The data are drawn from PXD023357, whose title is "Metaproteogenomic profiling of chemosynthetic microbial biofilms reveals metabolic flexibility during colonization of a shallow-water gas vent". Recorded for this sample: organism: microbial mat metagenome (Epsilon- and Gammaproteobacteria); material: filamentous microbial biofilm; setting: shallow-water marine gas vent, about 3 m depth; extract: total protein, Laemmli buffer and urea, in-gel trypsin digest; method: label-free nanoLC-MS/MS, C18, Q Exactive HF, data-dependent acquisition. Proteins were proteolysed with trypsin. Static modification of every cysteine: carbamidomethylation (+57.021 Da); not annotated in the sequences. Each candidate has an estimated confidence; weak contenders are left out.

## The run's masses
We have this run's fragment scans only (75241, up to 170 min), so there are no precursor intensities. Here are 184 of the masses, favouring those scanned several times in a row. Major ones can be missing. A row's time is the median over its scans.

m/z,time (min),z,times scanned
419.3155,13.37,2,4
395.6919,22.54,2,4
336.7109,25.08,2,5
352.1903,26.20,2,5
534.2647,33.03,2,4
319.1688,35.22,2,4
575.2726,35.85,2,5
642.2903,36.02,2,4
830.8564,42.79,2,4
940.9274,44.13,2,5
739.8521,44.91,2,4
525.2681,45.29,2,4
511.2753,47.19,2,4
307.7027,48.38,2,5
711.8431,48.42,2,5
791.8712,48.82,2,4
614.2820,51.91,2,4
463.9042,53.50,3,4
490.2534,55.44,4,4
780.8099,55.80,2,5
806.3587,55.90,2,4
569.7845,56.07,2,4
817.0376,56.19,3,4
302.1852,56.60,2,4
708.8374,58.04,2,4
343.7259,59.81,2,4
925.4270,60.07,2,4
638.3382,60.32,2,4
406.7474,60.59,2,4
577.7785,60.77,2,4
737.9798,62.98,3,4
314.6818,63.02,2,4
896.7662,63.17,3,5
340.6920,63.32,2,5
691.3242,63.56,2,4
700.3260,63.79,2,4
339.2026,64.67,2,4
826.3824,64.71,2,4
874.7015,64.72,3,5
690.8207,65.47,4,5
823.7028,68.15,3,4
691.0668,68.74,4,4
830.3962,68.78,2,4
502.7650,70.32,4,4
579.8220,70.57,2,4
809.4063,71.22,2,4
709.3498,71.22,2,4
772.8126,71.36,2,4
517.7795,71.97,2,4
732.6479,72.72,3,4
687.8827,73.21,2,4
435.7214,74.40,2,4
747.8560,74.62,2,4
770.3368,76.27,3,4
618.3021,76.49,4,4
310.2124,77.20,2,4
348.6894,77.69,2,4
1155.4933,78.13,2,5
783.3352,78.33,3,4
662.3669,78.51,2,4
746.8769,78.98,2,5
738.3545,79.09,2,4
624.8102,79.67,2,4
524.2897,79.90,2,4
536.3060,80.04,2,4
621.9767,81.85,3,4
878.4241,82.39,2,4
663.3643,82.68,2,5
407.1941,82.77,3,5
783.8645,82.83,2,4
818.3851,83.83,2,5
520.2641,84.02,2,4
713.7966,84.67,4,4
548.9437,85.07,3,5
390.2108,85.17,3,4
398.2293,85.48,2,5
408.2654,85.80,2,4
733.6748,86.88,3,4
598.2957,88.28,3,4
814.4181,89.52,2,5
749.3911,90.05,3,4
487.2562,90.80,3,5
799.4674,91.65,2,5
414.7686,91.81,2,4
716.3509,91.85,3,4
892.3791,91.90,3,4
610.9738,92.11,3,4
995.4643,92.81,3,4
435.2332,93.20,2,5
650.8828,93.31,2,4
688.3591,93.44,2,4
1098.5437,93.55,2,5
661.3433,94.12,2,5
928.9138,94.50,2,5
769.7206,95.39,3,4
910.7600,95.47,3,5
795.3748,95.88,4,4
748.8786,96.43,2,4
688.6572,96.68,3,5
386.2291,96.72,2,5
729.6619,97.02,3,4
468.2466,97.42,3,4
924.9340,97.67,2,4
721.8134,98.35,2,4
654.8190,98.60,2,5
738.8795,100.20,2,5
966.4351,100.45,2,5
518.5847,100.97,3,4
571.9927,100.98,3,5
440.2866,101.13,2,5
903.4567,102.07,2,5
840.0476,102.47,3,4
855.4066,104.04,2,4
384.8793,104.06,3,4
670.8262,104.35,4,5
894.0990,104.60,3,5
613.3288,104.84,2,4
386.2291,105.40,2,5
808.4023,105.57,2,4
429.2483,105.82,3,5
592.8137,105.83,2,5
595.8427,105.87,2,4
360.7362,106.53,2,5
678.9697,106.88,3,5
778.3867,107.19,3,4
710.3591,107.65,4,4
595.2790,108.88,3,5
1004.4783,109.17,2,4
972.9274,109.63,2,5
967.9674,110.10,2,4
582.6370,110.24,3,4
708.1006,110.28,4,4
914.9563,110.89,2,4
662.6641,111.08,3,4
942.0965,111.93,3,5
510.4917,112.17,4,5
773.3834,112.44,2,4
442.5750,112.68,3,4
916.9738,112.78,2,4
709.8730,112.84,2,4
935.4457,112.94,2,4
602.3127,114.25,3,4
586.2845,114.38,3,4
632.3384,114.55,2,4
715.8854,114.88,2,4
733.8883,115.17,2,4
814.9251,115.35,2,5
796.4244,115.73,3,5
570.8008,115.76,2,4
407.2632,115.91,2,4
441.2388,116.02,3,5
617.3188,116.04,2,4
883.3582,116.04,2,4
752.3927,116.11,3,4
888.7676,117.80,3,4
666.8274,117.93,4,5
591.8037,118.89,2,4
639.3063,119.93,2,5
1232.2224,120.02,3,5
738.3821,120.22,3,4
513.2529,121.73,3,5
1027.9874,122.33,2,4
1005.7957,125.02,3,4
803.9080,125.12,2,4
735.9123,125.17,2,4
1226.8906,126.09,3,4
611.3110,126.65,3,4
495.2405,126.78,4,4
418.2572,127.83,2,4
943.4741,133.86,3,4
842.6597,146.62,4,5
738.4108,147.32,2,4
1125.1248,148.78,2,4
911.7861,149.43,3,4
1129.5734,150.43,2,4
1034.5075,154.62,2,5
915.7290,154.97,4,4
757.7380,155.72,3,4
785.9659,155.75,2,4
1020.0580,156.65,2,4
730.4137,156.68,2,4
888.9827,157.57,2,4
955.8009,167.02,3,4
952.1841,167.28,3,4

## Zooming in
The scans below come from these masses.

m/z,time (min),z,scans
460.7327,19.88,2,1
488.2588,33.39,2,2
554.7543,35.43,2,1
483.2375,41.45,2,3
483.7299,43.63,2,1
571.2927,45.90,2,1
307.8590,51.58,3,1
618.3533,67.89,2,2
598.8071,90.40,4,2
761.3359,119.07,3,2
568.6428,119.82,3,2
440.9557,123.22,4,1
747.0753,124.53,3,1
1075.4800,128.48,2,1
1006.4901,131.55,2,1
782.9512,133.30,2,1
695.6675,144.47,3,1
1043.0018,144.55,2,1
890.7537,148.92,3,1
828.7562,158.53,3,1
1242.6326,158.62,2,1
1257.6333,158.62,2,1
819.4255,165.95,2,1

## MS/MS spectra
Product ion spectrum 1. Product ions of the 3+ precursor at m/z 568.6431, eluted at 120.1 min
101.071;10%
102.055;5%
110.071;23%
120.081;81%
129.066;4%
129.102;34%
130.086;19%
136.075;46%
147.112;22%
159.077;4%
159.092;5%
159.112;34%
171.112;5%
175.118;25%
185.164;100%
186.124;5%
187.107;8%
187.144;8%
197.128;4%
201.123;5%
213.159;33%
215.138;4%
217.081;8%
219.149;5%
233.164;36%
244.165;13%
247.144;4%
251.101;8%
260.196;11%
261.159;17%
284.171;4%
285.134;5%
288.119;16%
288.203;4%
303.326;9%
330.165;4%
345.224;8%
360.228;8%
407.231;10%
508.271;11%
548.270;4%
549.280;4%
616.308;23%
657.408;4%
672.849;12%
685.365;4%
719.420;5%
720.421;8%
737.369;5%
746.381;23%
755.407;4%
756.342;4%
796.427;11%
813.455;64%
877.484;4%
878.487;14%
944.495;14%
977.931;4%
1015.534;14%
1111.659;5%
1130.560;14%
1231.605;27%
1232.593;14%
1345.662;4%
Fragment annotation: 147.112 is y1 +K | 260.196 is y2 +L | 813.455 is y7 | 407.231 is y7²⁺ | 944.495 is y8 +M | 1015.534 is y9 +A | 508.271 is y9²⁺ | 1130.560 is y10 +D | 1231.605 is y11 +T | 616.308 is y11²⁺ | 672.849 is y12²⁺ +L | 746.381 is y13²⁺ +F | 213.159 is b2 +IV | 360.228 is b3 +F | 129.102 is y1-H2O | 130.086 is y1-NH3 | 796.427 is y7-NH3 | 185.164 is a2 | 187.144 is LT-CO internal | 197.128 is LT-H2O internal | 215.138 is LT internal | 217.081 is TD internal | 219.149 is VF-CO internal | 233.164 is FL-CO internal | 247.144 is VF internal | 261.159 is FL internal | 288.119 is TDA internal | 330.165 is LTD internal | 102.055 is imm. E | 120.081 is imm. F
Sequence: IVFLTDAMPNRGELK 0.99

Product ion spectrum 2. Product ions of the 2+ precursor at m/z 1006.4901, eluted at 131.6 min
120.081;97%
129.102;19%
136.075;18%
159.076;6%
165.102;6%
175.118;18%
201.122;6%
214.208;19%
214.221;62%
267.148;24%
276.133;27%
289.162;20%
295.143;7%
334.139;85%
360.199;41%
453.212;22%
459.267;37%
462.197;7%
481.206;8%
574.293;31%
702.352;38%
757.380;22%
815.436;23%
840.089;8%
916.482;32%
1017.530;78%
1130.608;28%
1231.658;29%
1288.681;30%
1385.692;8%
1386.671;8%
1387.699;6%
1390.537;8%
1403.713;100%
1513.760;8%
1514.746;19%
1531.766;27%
Fragment annotation: 175.118 is y1 +R | 289.162 is y2 +N | 360.199 is y3 +A | 459.267 is y4 +V | 574.293 is y5 +D | 702.352 is y6 +Q | 815.436 is y7 +L | 916.482 is y8 +T | 1017.530 is y9 +T | 1130.608 is y10 +I | 1231.658 is y11 +T | 1288.681 is y12 +G | 1403.713 is y13 +N[Deamidated] | 1531.766 is y14 +Q | 334.139 is b3 +ADF | 481.206 is b4 +F | 1385.692 is y13-H2O | 1386.671 is y13-NH3 | 1513.760 is y14-H2O | 1514.746 is y14-NH3 | 757.380 is y14-H2O²⁺ | 159.076 is a2 | 453.212 is a4 | 267.148 is FF-CO internal | 276.133 is FQ internal | 295.143 is FF internal | 120.081 is imm. F
Sequence: ADFFQN[Deamidated]GTITTLQDVANR 0.90

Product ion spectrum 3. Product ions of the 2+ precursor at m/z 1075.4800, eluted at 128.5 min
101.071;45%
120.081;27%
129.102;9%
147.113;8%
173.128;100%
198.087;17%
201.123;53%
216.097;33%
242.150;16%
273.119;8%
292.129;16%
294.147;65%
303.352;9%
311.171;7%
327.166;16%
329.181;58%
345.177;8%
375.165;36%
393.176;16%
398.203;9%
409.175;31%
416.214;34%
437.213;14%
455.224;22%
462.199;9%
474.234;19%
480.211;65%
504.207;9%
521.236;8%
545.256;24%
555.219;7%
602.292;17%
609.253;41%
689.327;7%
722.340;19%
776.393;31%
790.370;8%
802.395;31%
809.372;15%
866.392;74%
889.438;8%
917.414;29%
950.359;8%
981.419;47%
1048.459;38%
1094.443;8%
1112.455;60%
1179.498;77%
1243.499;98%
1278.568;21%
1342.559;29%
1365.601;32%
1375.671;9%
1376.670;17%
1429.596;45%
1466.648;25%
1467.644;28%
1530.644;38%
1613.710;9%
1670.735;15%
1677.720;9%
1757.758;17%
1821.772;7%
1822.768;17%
Fragment annotation: 147.113 is y1 +K | 393.176 is y3 +DM | 480.211 is y4 +S | 609.253 is y5 +E | 722.340 is y6 +L | 809.372 is y7 +S | 866.392 is y8 +G | 981.419 is y9 +D | 1112.455 is y10 +M | 1670.735 is b16 | 1757.758 is b17 +S | 129.102 is y1-H2O | 375.165 is y3-H2O | 462.199 is y4-H2O | 1094.443 is y10-H2O | 273.119 is QSG internal | 292.129 is SGF internal | 311.171 is IQS-H2O internal | 329.181 is IQS internal | 101.071 is imm. Q | 120.081 is imm. F
Sequence: AIQSGFTSVM[Oxidation]MDGSLESDMK 0.90

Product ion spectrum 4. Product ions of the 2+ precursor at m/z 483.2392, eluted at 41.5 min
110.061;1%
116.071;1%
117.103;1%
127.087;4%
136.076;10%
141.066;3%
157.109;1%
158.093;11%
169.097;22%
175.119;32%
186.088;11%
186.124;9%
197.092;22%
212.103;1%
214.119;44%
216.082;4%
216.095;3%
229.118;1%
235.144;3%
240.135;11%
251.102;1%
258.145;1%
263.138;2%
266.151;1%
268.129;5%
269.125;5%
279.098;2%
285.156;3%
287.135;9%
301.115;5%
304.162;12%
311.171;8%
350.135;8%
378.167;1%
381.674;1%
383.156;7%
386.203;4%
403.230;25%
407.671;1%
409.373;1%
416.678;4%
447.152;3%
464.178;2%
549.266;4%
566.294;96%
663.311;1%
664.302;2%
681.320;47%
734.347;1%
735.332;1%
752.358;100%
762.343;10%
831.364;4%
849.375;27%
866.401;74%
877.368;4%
Fragment annotation: 175.119 is y1 +R | 304.162 is y2 +E | 403.230 is y3 +V | 566.294 is y4 +Y | 681.320 is y5 +D | 752.358 is y6 +A | 866.401 is y7 +N | 214.119 is b2 +VN | 285.156 is b3 +A | 157.109 is y1-H2O | 158.093 is y1-NH3 | 287.135 is y2-NH3 | 386.203 is y3-NH3 | 549.266 is y4-NH3 | 663.311 is y5-H2O | 734.347 is y6-H2O | 735.332 is y6-NH3 | 849.375 is y7-NH3 | 197.092 is b2-NH3 | 268.129 is b3-NH3 | 383.156 is b4-NH3 | 186.124 is a2 | 186.088 is NA internal | 229.118 is VE internal | 235.144 is YV-CO internal | 251.102 is DY-CO internal | 263.138 is YV internal | 279.098 is DY internal | 301.115 is NAD internal | 350.135 is ADY internal | 378.167 is DYV internal | 464.178 is NADY internal | 136.076 is imm. Y
Sequence: VNADYVER 0.99

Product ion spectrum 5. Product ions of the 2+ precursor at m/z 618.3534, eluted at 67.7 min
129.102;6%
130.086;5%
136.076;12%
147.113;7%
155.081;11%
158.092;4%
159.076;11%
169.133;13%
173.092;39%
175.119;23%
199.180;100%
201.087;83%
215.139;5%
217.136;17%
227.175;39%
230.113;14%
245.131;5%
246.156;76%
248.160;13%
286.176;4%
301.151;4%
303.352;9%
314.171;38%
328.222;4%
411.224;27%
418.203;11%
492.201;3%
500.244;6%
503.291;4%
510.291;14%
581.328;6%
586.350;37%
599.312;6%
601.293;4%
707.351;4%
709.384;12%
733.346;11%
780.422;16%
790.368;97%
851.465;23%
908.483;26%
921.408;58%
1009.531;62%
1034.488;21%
Fragment annotation: 147.113 is y1 +K | 248.160 is y2 +T | 411.224 is y3 +Y | 510.291 is y4 +V | 581.328 is y5 +A | 709.384 is y6 +Q | 780.422 is y7 +A | 851.465 is y8 +A | 908.483 is y9 +G | 1009.531 is y10 +T | 227.175 is b2 +LI | 328.222 is b3 +T | 129.102 is y1-H2O | 130.086 is y1-NH3 | 199.180 is a2 | 230.113 is TGA internal | 301.151 is TGAA internal | 136.076 is imm. Y
Sequence: LITGAAQAVYTK 0.99

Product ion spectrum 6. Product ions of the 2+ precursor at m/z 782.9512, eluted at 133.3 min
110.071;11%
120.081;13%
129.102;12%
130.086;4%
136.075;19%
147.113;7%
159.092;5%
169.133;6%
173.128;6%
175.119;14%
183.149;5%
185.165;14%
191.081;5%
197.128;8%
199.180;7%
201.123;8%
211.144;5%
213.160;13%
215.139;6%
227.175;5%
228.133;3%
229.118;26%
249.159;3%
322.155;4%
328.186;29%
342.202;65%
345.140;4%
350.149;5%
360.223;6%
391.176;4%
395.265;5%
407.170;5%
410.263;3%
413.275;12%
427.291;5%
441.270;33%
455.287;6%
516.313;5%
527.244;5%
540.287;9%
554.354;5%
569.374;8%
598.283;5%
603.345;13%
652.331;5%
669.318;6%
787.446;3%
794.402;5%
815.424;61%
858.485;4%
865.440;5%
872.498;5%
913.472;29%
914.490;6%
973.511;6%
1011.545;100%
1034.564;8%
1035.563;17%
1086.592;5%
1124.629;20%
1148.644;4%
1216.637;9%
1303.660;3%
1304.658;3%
Fragment annotation: 147.113 is y1 +K | 360.223 is y4 +AAA | 516.313 is y6 +GV | 603.345 is y7 +S | 815.424 is y9 +PD | 914.490 is y10 +V | 1011.545 is y11 +P | 1124.629 is y12 +L | 229.118 is b2 +ID | 342.202 is b3 +L | 441.270 is b4 +V | 554.354 is b5 +L | 129.102 is y1-H2O | 130.086 is y1-NH3 | 201.123 is a2 | 413.275 is a4 | 169.133 is PV-CO internal | 183.149 is LP-CO internal | 185.165 is LV-CO internal | 197.128 is PV internal | 211.144 is LP internal | 213.160 is LV internal | 228.133 is GVA internal | 328.186 is DLV internal | 527.244 is PDSGVA internal
Sequence: IDLVLPVPDSGVAAAK 0.99

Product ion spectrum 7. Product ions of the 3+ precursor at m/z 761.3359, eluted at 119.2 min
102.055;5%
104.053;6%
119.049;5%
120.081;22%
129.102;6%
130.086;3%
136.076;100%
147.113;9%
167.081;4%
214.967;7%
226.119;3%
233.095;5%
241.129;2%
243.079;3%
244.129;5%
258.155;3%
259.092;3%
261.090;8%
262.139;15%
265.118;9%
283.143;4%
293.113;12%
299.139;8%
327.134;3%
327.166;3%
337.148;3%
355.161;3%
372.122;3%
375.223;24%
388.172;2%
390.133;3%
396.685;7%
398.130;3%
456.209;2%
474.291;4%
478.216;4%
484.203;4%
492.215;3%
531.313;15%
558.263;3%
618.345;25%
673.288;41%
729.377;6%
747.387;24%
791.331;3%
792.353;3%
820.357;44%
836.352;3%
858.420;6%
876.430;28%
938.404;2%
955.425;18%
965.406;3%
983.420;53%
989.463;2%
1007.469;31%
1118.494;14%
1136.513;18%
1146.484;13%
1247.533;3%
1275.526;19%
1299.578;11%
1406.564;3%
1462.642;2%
Fragment annotation: 147.113 is y1 +K | 262.139 is y2 +D | 375.223 is y3 +L | 474.291 is y4 +V | 531.313 is y5 +G | 618.345 is y6 +S | 747.387 is y7 +E | 876.430 is y8 +E | 1007.469 is y9 +M | 1136.513 is y10 +E | 1299.578 is y11 +Y | 1462.642 is y12 +Y | 258.155 is b2 +TR | 558.263 is b5 +EGN | 673.288 is b6 +D | 337.148 is b6²⁺ | 820.357 is b7 +F | 983.420 is b8 +Y | 492.215 is b8²⁺ | 1146.484 is b9 +Y | 1275.526 is b10 +E | 1406.564 is b11 +M | 129.102 is y1-H2O | 130.086 is y1-NH3 | 244.129 is y2-H2O | 729.377 is y7-H2O | 858.420 is y8-H2O | 989.463 is y9-H2O | 1118.494 is y10-H2O | 241.129 is b2-NH3 | 965.406 is b8-H2O | 955.425 is a8 | 1247.533 is a10 | 233.095 is EM-CO internal | 243.079 is EM-H2O internal | 259.092 is EE internal | 261.090 is EM internal | 265.118 is YE-CO internal | 293.113 is YE internal | 299.139 is YY-CO internal | 327.134 is YY internal | 372.122 is EME-H2O internal | 390.133 is EME internal | 102.055 is imm. E | 104.053 is imm. M | 120.081 is imm. F | 136.076 is imm. Y
Sequence: TREGNDFYYEMEESGVLDK 0.99

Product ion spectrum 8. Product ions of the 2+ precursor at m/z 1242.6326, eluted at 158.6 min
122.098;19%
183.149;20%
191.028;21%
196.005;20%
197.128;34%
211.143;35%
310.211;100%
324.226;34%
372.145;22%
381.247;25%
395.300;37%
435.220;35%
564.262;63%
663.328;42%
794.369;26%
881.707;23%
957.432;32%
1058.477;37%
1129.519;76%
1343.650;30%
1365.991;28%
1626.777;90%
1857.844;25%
Fragment annotation: 435.220 is y5 | 564.262 is y6 +E | 663.328 is y7 +V | 794.369 is y8 +M | 957.432 is y9 +Y | 1058.477 is y10 +T | 1129.519 is y11 +A | 1343.650 is y13 +TL | 1626.777 is y15 +PW | 197.128 is b2 +VP | 310.211 is b3 +L | 183.149 is PL-CO internal | 211.143 is PL internal | 324.226 is PLI internal | 381.247 is PLIG internal
Sequence: VPLIGFSGSPWTLATYMVEGGSSK 0.99

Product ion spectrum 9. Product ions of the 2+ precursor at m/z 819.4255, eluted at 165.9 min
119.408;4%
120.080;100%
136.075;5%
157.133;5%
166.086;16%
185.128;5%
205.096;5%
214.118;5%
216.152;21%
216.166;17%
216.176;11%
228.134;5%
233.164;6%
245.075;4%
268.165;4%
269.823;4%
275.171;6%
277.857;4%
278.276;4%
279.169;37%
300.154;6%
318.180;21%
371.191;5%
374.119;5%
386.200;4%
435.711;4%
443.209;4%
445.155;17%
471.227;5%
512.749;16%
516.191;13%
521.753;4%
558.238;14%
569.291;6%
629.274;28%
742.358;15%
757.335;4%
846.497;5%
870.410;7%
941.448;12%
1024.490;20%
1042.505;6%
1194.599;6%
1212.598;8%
Fragment annotation: 166.086 is y1 +F | 279.169 is y2 +I | 185.128 is b2 +LA | 300.154 is b3 +D | 558.238 is b5 +EE | 629.274 is b6 +A | 742.358 is b7 +I | 870.410 is b8 +Q | 941.448 is b9 +A | 1042.505 is b10 +T | 1212.598 is b12 +LG | 1024.490 is b10-H2O | 1194.599 is b12-H2O | 157.133 is a2 | 205.096 is GF internal | 245.075 is DE internal | 318.180 is LGF internal | 374.119 is DEE internal | 443.209 is EEAI internal | 445.155 is ADEE internal | 120.080 is imm. F
Sequence: LADEEAIQATLGFIF 0.99

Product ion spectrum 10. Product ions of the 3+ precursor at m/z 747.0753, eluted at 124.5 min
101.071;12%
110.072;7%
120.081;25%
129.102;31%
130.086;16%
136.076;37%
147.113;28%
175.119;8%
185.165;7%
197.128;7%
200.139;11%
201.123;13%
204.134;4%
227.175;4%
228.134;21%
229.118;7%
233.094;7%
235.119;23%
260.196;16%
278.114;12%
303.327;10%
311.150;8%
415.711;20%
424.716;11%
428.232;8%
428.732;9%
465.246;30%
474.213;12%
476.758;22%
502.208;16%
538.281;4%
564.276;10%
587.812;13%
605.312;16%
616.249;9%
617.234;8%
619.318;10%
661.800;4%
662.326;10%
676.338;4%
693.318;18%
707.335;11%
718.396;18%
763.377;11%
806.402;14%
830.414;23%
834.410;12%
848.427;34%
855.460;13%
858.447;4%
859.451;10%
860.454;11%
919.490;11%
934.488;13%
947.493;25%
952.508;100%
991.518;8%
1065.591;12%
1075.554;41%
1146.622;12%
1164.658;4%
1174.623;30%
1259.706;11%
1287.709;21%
Fragment annotation: 147.113 is y1 +K | 260.196 is y2 +I | 605.312 is y5 +TDE | 718.396 is y6 +I | 855.460 is y7 +H | 428.232 is y7²⁺ | 952.508 is y8 +P | 476.758 is y8²⁺ | 1065.591 is y9 +I | 1164.658 is y10 +V | 619.318 is b5 | 676.338 is b6 +G | 848.427 is b8 +AT | 424.716 is b8²⁺ | 947.493 is b9 +V | 1075.554 is b10 +Q | 538.281 is b10²⁺ | 1174.623 is b11 +V | 587.812 is b11²⁺ | 1287.709 is b12 +I | 129.102 is y1-H2O | 130.086 is y1-NH3 | 934.488 is y8-H2O | 830.414 is b8-H2O | 415.711 is b8-H2O²⁺ | 465.246 is b9-H2O²⁺ | 1146.622 is a11 | 1259.706 is a12 | 200.139 is VQ-CO internal | 201.123 is TV internal | 228.134 is VQ internal | 235.119 is PH internal | 564.276 is PHITD internal | 693.318 is PHITDE internal | 101.071 is imm. Q | 110.072 is imm. H | 136.076 is imm. Y | 428.732 is y7²⁺ M+1
Sequence: RGEYLGATVQVIPHITDEIK 0.99

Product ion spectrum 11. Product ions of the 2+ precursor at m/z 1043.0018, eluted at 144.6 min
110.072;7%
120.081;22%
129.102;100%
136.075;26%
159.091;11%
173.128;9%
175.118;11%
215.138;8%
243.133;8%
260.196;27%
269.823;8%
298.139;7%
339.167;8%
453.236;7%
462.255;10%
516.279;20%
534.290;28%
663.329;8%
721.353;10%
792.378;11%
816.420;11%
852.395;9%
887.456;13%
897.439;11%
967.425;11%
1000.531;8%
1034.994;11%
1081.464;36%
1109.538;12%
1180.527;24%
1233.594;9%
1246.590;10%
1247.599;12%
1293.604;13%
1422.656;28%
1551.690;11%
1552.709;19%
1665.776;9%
Fragment annotation: 260.196 is y2 +LK | 462.255 is y4 +SD | 721.353 is y6 +MQ | 852.395 is y7 +M | 967.425 is y8 +D | 1081.464 is y9 +N | 1180.527 is y10 +V | 1293.604 is y11 +L | 1422.656 is y12 +E | 1551.690 is y13 +E | 534.290 is b4 | 663.329 is b5 +E | 792.378 is b6 +E | 1233.594 is b10 | 129.102 is y1-H2O | 516.279 is b4-H2O | 887.456 is b7-H2O | 215.138 is LE-CO internal | 243.133 is LE internal | 136.075 is imm. Y
Sequence: EYKLEELVNDMMQSDLK 0.99

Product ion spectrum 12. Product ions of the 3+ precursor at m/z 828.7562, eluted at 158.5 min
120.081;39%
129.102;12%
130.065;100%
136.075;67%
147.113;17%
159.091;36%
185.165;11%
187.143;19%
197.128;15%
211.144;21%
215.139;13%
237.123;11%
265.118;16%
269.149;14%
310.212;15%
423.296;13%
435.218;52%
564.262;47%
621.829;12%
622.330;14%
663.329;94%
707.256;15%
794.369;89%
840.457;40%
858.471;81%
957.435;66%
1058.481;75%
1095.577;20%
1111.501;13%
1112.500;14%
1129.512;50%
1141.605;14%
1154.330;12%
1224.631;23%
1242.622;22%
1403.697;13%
Same neutral mass as scan 8, at another charge and at about the same time. Recurring here: scan 8's b3, y5, y6, y7, y8, y9, y10 and y11.
Fragment annotation: 147.113 is y1 +K | 435.218 is y5 | 564.262 is y6 +E | 663.329 is y7 +V | 794.369 is y8 +M | 957.435 is y9 +Y | 1058.481 is y10 +T | 1129.512 is y11 +A | 197.128 is b2 +VP | 310.212 is b3 +L | 423.296 is b4 +I | 858.471 is b9 | 1141.605 is b11 +PW | 129.102 is y1-H2O | 1111.501 is y11-H2O | 1112.500 is y11-NH3 | 840.457 is b9-H2O | 1224.631 is b12-H2O | 1242.622 is precursor²⁺ | 187.143 is TL-CO internal | 211.144 is PL internal | 215.139 is TL internal | 237.123 is TY-CO internal | 265.118 is TY internal | 120.081 is imm. F | 136.075 is imm. Y | 159.091 is imm. W
Sequence: VPLIGFSGSPWTLATYMVEGGSSK 0.99

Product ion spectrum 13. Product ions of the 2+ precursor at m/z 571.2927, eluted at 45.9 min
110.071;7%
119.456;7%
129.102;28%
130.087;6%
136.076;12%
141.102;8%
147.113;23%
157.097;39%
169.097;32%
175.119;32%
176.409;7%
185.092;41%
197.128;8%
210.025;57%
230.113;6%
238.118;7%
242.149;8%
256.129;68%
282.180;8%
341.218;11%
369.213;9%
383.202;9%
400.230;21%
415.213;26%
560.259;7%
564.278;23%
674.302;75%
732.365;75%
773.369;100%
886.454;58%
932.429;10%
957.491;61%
Fragment annotation: 175.119 is y1 +R | 400.230 is y3 +PQ | 560.259 is y4 +C | 674.302 is y5 +N | 773.369 is y6 +V | 886.454 is y7 +L | 957.491 is y8 +A | 185.092 is b2 +SP | 256.129 is b3 +A | 369.213 is b4 +L | 383.202 is y3-NH3 | 238.118 is b3-H2O | 157.097 is a2 | 341.218 is a4 | 141.102 is PA-CO internal | 169.097 is PA internal | 282.180 is PAL internal
Sequence: SPALVNCPQR 0.99

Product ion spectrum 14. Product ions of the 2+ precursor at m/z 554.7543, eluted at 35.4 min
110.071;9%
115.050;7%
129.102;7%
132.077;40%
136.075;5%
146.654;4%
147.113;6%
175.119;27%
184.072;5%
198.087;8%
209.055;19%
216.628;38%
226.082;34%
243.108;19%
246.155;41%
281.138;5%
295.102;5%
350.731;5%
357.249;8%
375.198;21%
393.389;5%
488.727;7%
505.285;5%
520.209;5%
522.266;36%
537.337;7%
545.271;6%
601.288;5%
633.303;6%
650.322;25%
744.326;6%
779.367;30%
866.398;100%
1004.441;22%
Fragment annotation: 175.119 is y1 +R | 246.155 is y2 +A | 375.198 is y3 +E | 522.266 is y4 +F | 650.322 is y5 +Q | 779.367 is y6 +E | 866.398 is y7 +S | 243.108 is b2 +NQ | 633.303 is y5-NH3 | 488.727 is y8-H2O²⁺ | 226.082 is b2-NH3
Sequence: NQSEQFEAR 0.99

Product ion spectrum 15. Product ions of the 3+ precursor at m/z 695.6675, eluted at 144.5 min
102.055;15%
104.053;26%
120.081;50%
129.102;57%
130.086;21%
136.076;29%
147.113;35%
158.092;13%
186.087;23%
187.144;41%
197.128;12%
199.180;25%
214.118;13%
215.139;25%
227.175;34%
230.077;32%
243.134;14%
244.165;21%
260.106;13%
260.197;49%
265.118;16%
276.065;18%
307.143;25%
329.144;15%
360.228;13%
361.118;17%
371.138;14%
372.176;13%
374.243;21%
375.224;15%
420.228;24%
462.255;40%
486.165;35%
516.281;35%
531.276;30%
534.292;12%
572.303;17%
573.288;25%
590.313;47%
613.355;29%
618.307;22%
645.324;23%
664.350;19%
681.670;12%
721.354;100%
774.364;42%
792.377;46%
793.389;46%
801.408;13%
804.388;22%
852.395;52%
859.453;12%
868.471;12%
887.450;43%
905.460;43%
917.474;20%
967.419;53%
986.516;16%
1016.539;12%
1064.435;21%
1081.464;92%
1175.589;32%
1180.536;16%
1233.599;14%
Same neutral mass as scan 11, at another charge and at about the same time. Shared peaks include that scan's b10, y2, y4, y6, y7, y8, y9 and y10.
Fragment annotation: 147.113 is y1 +K | 260.197 is y2 +L | 375.224 is y3 +D | 462.255 is y4 +S | 590.313 is y5 +Q | 721.354 is y6 +M | 852.395 is y7 +M | 967.419 is y8 +D | 1081.464 is y9 +N | 1180.536 is y10 +V | 534.292 is b4 | 792.377 is b6 +EE | 905.460 is b7 +L | 1233.599 is b10 +VND | 129.102 is y1-H2O | 130.086 is y1-NH3 | 572.303 is y5-H2O | 573.288 is y5-NH3 | 1064.435 is y9-NH3 | 516.281 is b4-H2O | 645.324 is b5-H2O | 774.364 is b6-H2O | 887.450 is b7-H2O | 986.516 is b8-H2O | 102.055 is a1 | 265.118 is a2 | 214.118 is VN internal | 215.139 is LE-CO internal | 230.077 is ND internal | 243.134 is LE internal | 260.106 is MQ internal | 329.144 is VND internal | 361.118 is NDM internal | 372.176 is LEE internal | 104.053 is imm. M | 136.076 is imm. Y
Sequence: EYKLEELVNDMMQSDLK 0.99

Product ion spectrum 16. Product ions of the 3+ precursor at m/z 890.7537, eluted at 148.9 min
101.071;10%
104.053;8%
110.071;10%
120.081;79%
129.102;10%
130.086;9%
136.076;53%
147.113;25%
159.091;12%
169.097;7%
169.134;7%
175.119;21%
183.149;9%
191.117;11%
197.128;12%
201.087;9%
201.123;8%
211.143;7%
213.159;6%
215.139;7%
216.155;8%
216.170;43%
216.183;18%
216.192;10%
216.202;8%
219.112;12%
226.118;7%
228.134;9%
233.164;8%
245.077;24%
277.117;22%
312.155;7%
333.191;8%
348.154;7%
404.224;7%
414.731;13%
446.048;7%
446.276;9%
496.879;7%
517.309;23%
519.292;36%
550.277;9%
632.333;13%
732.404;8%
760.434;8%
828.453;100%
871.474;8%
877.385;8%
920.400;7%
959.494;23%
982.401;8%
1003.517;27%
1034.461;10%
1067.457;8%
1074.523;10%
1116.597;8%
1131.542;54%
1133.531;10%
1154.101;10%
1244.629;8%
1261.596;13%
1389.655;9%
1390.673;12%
Fragment annotation: 175.119 is y1 +R | 404.224 is y3 +QT | 517.309 is y4 +L | 632.333 is y5 +D | 828.453 is y7 +PV | 414.731 is y7²⁺ | 959.494 is y8 +M | 1074.523 is y9 +D | 1131.542 is y10 +G | 1244.629 is y11 +I | 277.117 is b2 +FE | 920.400 is b9 | 1067.457 is b10 +F | 169.134 is PV-CO internal | 197.128 is PV internal | 201.087 is EA internal | 215.139 is TL internal | 245.077 is DE internal | 312.155 is PVD internal | 101.071 is imm. Q | 104.053 is imm. M | 120.081 is imm. F
Sequence: FEEAN[Deamidated]GGTLFLDEIGDMPVDLQTR at M+2 0.90

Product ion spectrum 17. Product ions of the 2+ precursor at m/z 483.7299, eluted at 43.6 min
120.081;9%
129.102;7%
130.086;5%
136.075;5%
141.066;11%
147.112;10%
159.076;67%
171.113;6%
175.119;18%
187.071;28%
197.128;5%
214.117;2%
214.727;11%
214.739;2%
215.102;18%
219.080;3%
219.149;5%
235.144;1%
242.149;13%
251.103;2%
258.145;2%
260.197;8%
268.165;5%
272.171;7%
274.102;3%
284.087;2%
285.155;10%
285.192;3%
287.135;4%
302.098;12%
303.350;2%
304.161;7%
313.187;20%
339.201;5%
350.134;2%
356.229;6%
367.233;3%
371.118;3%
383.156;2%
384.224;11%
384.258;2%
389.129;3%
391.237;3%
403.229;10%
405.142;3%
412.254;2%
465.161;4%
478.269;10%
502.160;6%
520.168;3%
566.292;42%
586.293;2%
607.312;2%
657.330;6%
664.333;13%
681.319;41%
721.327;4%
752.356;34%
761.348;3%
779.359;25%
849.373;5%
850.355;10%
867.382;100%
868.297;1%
Against scan 4, the neutral mass is about 0.98 Da heavier. Recurring here: scan 4's y1, y2, y3, y4, y5 and y6. Moved by the same mass: scan 4's b2 to 215.102, y7 to 867.382.
Fragment annotation: 175.119 is y1 +R | 304.161 is y2 +E | 403.229 is y3 +V | 566.292 is y4 +Y | 681.319 is y5 +D | 752.356 is y6 +A | 867.382 is y7 +N[Deamidated] | 215.102 is b2 +VN[Deamidated] | 287.135 is y2-NH3 | 849.373 is y7-H2O | 850.355 is y7-NH3 | 383.156 is b4-H2O | 258.145 is a3 | 159.076 is N[Deamidated]A-CO internal | 187.071 is N[Deamidated]A internal | 302.098 is N[Deamidated]AD internal | 350.134 is ADY internal | 465.161 is N[Deamidated]ADY internal | 136.075 is imm. Y
Sequence: VN[Deamidated]ADYVER 0.99

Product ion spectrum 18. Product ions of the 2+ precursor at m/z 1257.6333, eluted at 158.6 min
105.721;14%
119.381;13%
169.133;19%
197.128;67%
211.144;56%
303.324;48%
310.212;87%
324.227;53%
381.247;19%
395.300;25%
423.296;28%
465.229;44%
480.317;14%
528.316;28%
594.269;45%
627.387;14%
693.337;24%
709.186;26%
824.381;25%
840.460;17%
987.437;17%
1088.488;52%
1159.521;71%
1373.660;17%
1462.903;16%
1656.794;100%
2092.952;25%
Fragment annotation: 824.381 is y8 | 987.437 is y9 +Y | 1088.488 is y10 +T | 1159.521 is y11 +A | 1373.660 is y13 +TL | 1656.794 is y15 +PW | 197.128 is b2 +VP | 310.212 is b3 +L | 423.296 is b4 +I | 480.317 is b5 +G | 627.387 is b6 +F | 840.460 is b9-H2O | 169.133 is a2 | 395.300 is a4 | 211.144 is PL internal | 324.227 is PLI internal | 381.247 is PLIG internal | 528.316 is PLIGF internal
Sequence: VPLIGFSGSPWTLATYM[Oxidation]VE[Methyl]GGSSK 0.35

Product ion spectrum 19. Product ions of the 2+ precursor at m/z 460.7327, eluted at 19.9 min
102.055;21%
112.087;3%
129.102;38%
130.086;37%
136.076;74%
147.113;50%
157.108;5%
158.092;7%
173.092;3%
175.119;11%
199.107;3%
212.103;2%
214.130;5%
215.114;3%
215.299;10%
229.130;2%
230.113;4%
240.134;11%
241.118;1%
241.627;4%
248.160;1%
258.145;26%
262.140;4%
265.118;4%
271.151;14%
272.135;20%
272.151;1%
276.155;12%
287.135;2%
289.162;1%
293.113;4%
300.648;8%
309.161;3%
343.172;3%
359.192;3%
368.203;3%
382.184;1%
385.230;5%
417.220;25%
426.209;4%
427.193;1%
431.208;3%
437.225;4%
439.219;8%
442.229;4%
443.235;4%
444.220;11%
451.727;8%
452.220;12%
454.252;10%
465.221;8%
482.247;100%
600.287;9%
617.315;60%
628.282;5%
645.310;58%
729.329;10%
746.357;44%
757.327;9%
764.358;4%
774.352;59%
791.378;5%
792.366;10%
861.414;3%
Fragment annotation: 147.113 is y1 +K | 276.155 is y2 +E | 439.219 is y3 +Y | 764.358 is y7 | 214.130 is b2 +RG | 271.151 is b3 +G | 368.203 is b4 +P | 482.247 is b5 +N | 241.627 is b5²⁺ | 645.310 is b6 +Y | 774.352 is b7 +E | 129.102 is y1-H2O | 130.086 is y1-NH3 | 258.145 is y2-H2O | 465.221 is b5-NH3 | 628.282 is b6-NH3 | 757.327 is b7-NH3 | 454.252 is a5 | 617.315 is a6 | 746.357 is a7 | 451.727 is precursor-H2O²⁺ | 452.220 is precursor-NH3²⁺ | 212.103 is PN internal | 265.118 is YE-CO internal | 293.113 is YE internal | 102.055 is imm. E | 112.087 is imm. R-NH3 | 136.076 is imm. Y
Sequence: RGGPNYEK 0.99

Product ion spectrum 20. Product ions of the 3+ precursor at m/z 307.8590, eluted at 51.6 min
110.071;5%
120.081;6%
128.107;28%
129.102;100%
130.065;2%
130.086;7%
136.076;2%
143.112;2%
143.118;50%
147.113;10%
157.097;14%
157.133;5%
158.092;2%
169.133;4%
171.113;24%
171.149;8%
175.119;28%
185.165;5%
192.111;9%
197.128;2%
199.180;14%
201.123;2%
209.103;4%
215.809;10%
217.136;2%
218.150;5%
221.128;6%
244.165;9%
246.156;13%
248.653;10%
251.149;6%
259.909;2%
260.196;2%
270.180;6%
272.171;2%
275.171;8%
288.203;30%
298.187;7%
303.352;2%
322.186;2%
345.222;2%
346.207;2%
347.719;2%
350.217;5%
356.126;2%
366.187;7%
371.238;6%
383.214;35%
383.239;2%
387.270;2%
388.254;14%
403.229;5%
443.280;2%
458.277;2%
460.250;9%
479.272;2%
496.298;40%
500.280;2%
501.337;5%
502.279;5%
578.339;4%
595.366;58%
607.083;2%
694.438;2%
Fragment annotation: 175.119 is y1 +R | 246.156 is y2 +A | 383.214 is y3 +H | 192.111 is y3²⁺ | 496.298 is y4 +I | 248.653 is y4²⁺ | 595.366 is y5 +V | 298.187 is y5²⁺ | 694.438 is y6 +V | 347.719 is y6²⁺ | 383.239 is y7²⁺ +A | 157.097 is b2 +GV | 158.092 is y1-NH3 | 366.187 is y3-NH3 | 479.272 is y4-NH3 | 578.339 is y5-NH3 | 129.102 is a2 | 143.118 is VA-CO internal | 171.113 is VA internal | 209.103 is HA internal | 251.149 is IH internal | 270.180 is VAV internal | 322.186 is IHA internal | 350.217 is VIH internal | 110.071 is imm. H
Sequence: GVAVVIHAR 0.50; alternatively GVAVVLHAR 0.50

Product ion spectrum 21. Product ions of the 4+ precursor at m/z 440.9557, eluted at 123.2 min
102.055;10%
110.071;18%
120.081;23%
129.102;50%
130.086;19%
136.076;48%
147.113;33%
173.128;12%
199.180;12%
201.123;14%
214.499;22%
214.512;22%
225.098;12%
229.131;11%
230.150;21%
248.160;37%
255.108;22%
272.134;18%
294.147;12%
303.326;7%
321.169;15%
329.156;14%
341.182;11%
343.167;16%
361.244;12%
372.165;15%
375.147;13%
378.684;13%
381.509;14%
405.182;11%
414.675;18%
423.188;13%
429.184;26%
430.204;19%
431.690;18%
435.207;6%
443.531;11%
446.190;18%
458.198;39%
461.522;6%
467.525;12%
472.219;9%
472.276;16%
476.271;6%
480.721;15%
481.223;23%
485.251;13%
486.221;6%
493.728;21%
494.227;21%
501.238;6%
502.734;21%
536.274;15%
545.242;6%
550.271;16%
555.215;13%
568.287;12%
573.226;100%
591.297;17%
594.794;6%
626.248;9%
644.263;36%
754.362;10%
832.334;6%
Fragment annotation: 147.113 is y1 +K | 248.160 is y2 +T | 361.244 is y3 +L | 476.271 is y4 +D | 446.190 is y7²⁺ +VYD[Cation:Ca] | 502.734 is y8²⁺ +I | 594.794 is y10²⁺ +AL | 272.134 is b2 +DR | 329.156 is b3 +G | 458.198 is b4 +E | 573.226 is b5 +D | 644.263 is b6 +A | 485.251 is b9²⁺ +LIV | 129.102 is y1-H2O | 130.086 is y1-NH3 | 230.150 is y2-H2O | 493.728 is y8-H2O²⁺ | 550.271 is y9-H2O²⁺ | 255.108 is b2-NH3 | 555.215 is b5-H2O | 626.248 is b6-H2O | 430.204 is a4 | 102.055 is imm. E | 136.076 is imm. Y | 494.227 is y8-H2O²⁺ M+1
Sequence: DRGEDALIVYDDLTK with a calcium ion in place of two protons (+37.947 Da); the site is not settled 0.90

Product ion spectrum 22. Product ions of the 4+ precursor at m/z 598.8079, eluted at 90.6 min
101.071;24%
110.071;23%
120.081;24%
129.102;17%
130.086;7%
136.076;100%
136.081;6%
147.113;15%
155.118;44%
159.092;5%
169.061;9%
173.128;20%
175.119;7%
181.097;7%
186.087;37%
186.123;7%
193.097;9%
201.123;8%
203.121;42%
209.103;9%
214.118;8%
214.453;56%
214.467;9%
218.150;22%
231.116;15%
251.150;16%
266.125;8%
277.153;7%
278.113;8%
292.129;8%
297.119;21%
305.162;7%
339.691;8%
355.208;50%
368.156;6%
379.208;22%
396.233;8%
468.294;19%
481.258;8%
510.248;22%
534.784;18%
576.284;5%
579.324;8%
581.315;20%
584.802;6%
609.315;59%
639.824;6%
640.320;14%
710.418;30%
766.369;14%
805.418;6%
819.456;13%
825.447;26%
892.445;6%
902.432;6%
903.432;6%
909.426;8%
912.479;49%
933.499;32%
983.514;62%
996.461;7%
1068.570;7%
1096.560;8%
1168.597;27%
Fragment annotation: 147.113 is y1 +K | 218.150 is y2 +A | 355.208 is y3 +H | 468.294 is y4 +I | 710.418 is y6 +IE | 825.447 is y7 +D | 912.479 is y8 +S | 983.514 is y9 +A | 1168.597 is y11 +GQ | 584.802 is y11²⁺ | 892.445 is y17²⁺ | 231.116 is b2 +VM | 481.258 is b4 +IH | 609.315 is b5 +Q | 305.162 is b5²⁺ | 1096.560 is b10 | 129.102 is y1-H2O | 130.086 is y1-NH3 | 201.123 is y2-NH3 | 579.324 is y5-H2O | 576.284 is y11-NH3²⁺ | 639.824 is y12-H2O²⁺ | 640.320 is y12-NH3²⁺ | 203.121 is a2 | 1068.570 is a10 | 186.087 is QG internal | 209.103 is HA internal | 251.150 is IH internal | 266.125 is HQ internal | 379.208 is IHQ internal | 510.248 is MIHQ internal | 101.071 is imm. Q | 110.071 is imm. H | 120.081 is imm. F
Sequence: VMIHQP[Oxidation]LGGFQGQASDIEIHAK 0.95

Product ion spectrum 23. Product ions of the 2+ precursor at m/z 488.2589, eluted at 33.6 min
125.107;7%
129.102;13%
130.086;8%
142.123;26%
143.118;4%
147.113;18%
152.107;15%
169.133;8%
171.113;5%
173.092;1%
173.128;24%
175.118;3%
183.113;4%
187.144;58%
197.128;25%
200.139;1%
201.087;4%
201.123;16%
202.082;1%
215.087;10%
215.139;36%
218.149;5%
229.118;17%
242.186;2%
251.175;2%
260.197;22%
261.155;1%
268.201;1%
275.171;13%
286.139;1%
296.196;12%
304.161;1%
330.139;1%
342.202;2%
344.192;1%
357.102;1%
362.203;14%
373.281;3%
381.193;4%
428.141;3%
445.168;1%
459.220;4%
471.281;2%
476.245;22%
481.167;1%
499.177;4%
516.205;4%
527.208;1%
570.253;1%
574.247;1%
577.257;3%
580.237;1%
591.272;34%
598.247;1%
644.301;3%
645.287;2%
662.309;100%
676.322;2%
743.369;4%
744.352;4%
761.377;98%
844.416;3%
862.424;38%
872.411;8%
Fragment annotation: 147.113 is y1 +K | 218.149 is y2 +A | 275.171 is y3 +G | 362.203 is y4 +S | 476.245 is y5 +N | 591.272 is y6 +D | 662.309 is y7 +A | 761.377 is y8 +V | 381.193 is y8²⁺ | 862.424 is y9 +T | 215.139 is b2 +LT | 129.102 is y1-H2O | 130.086 is y1-NH3 | 200.139 is y2-H2O | 201.123 is y2-NH3 | 344.192 is y4-H2O | 459.220 is y5-NH3 | 574.247 is y6-NH3 | 644.301 is y7-H2O | 645.287 is y7-NH3 | 743.369 is y8-H2O | 744.352 is y8-NH3 | 844.416 is y9-H2O | 197.128 is b2-H2O | 296.196 is b3-H2O | 187.144 is a2 | 143.118 is VA-CO internal | 171.113 is VA internal | 202.082 is NS internal | 286.139 is VAD internal | 330.139 is NSGA internal
Sequence: LTVADNSGAK 0.99

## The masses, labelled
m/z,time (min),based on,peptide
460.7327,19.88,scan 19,RGGPNYEK
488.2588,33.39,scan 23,LTVADNSGAK
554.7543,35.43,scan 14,NQSEQFEAR
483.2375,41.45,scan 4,VNADYVER
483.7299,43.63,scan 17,VN[Deamidated]ADYVER
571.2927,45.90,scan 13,SPALVNCPQR
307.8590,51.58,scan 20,GVAVVIHAR (I or L uncertain)
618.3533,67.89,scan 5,LITGAAQAVYTK
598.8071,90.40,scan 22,VMIHQP[Oxidation]LGGFQGQASDIEIHAK
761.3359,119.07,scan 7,TREGNDFYYEMEESGVLDK
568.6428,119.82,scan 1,IVFLTDAMPNRGELK
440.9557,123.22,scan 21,DRGEDALIVYDDLTK with a calcium ion in place of two protons (+37.947 Da) (unlocalised)
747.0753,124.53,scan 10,RGEYLGATVQVIPHITDEIK
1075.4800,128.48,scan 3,AIQSGFTSVM[Oxidation]MDGSLESDMK
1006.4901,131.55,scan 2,ADFFQN[Deamidated]GTITTLQDVANR
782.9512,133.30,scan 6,IDLVLPVPDSGVAAAK
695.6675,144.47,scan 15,EYKLEELVNDMMQSDLK
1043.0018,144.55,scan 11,EYKLEELVNDMMQSDLK
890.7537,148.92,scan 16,FEEAN[Deamidated]GGTLFLDEIGDMPVDLQTR at M+2
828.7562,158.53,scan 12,VPLIGFSGSPWTLATYMVEGGSSK
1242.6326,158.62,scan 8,VPLIGFSGSPWTLATYMVEGGSSK
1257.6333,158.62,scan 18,VPLIGFSGSPWTLATYM[Oxidation]VE[Methyl]GGSSK (only a guess)
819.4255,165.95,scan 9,LADEEAIQATLGFIF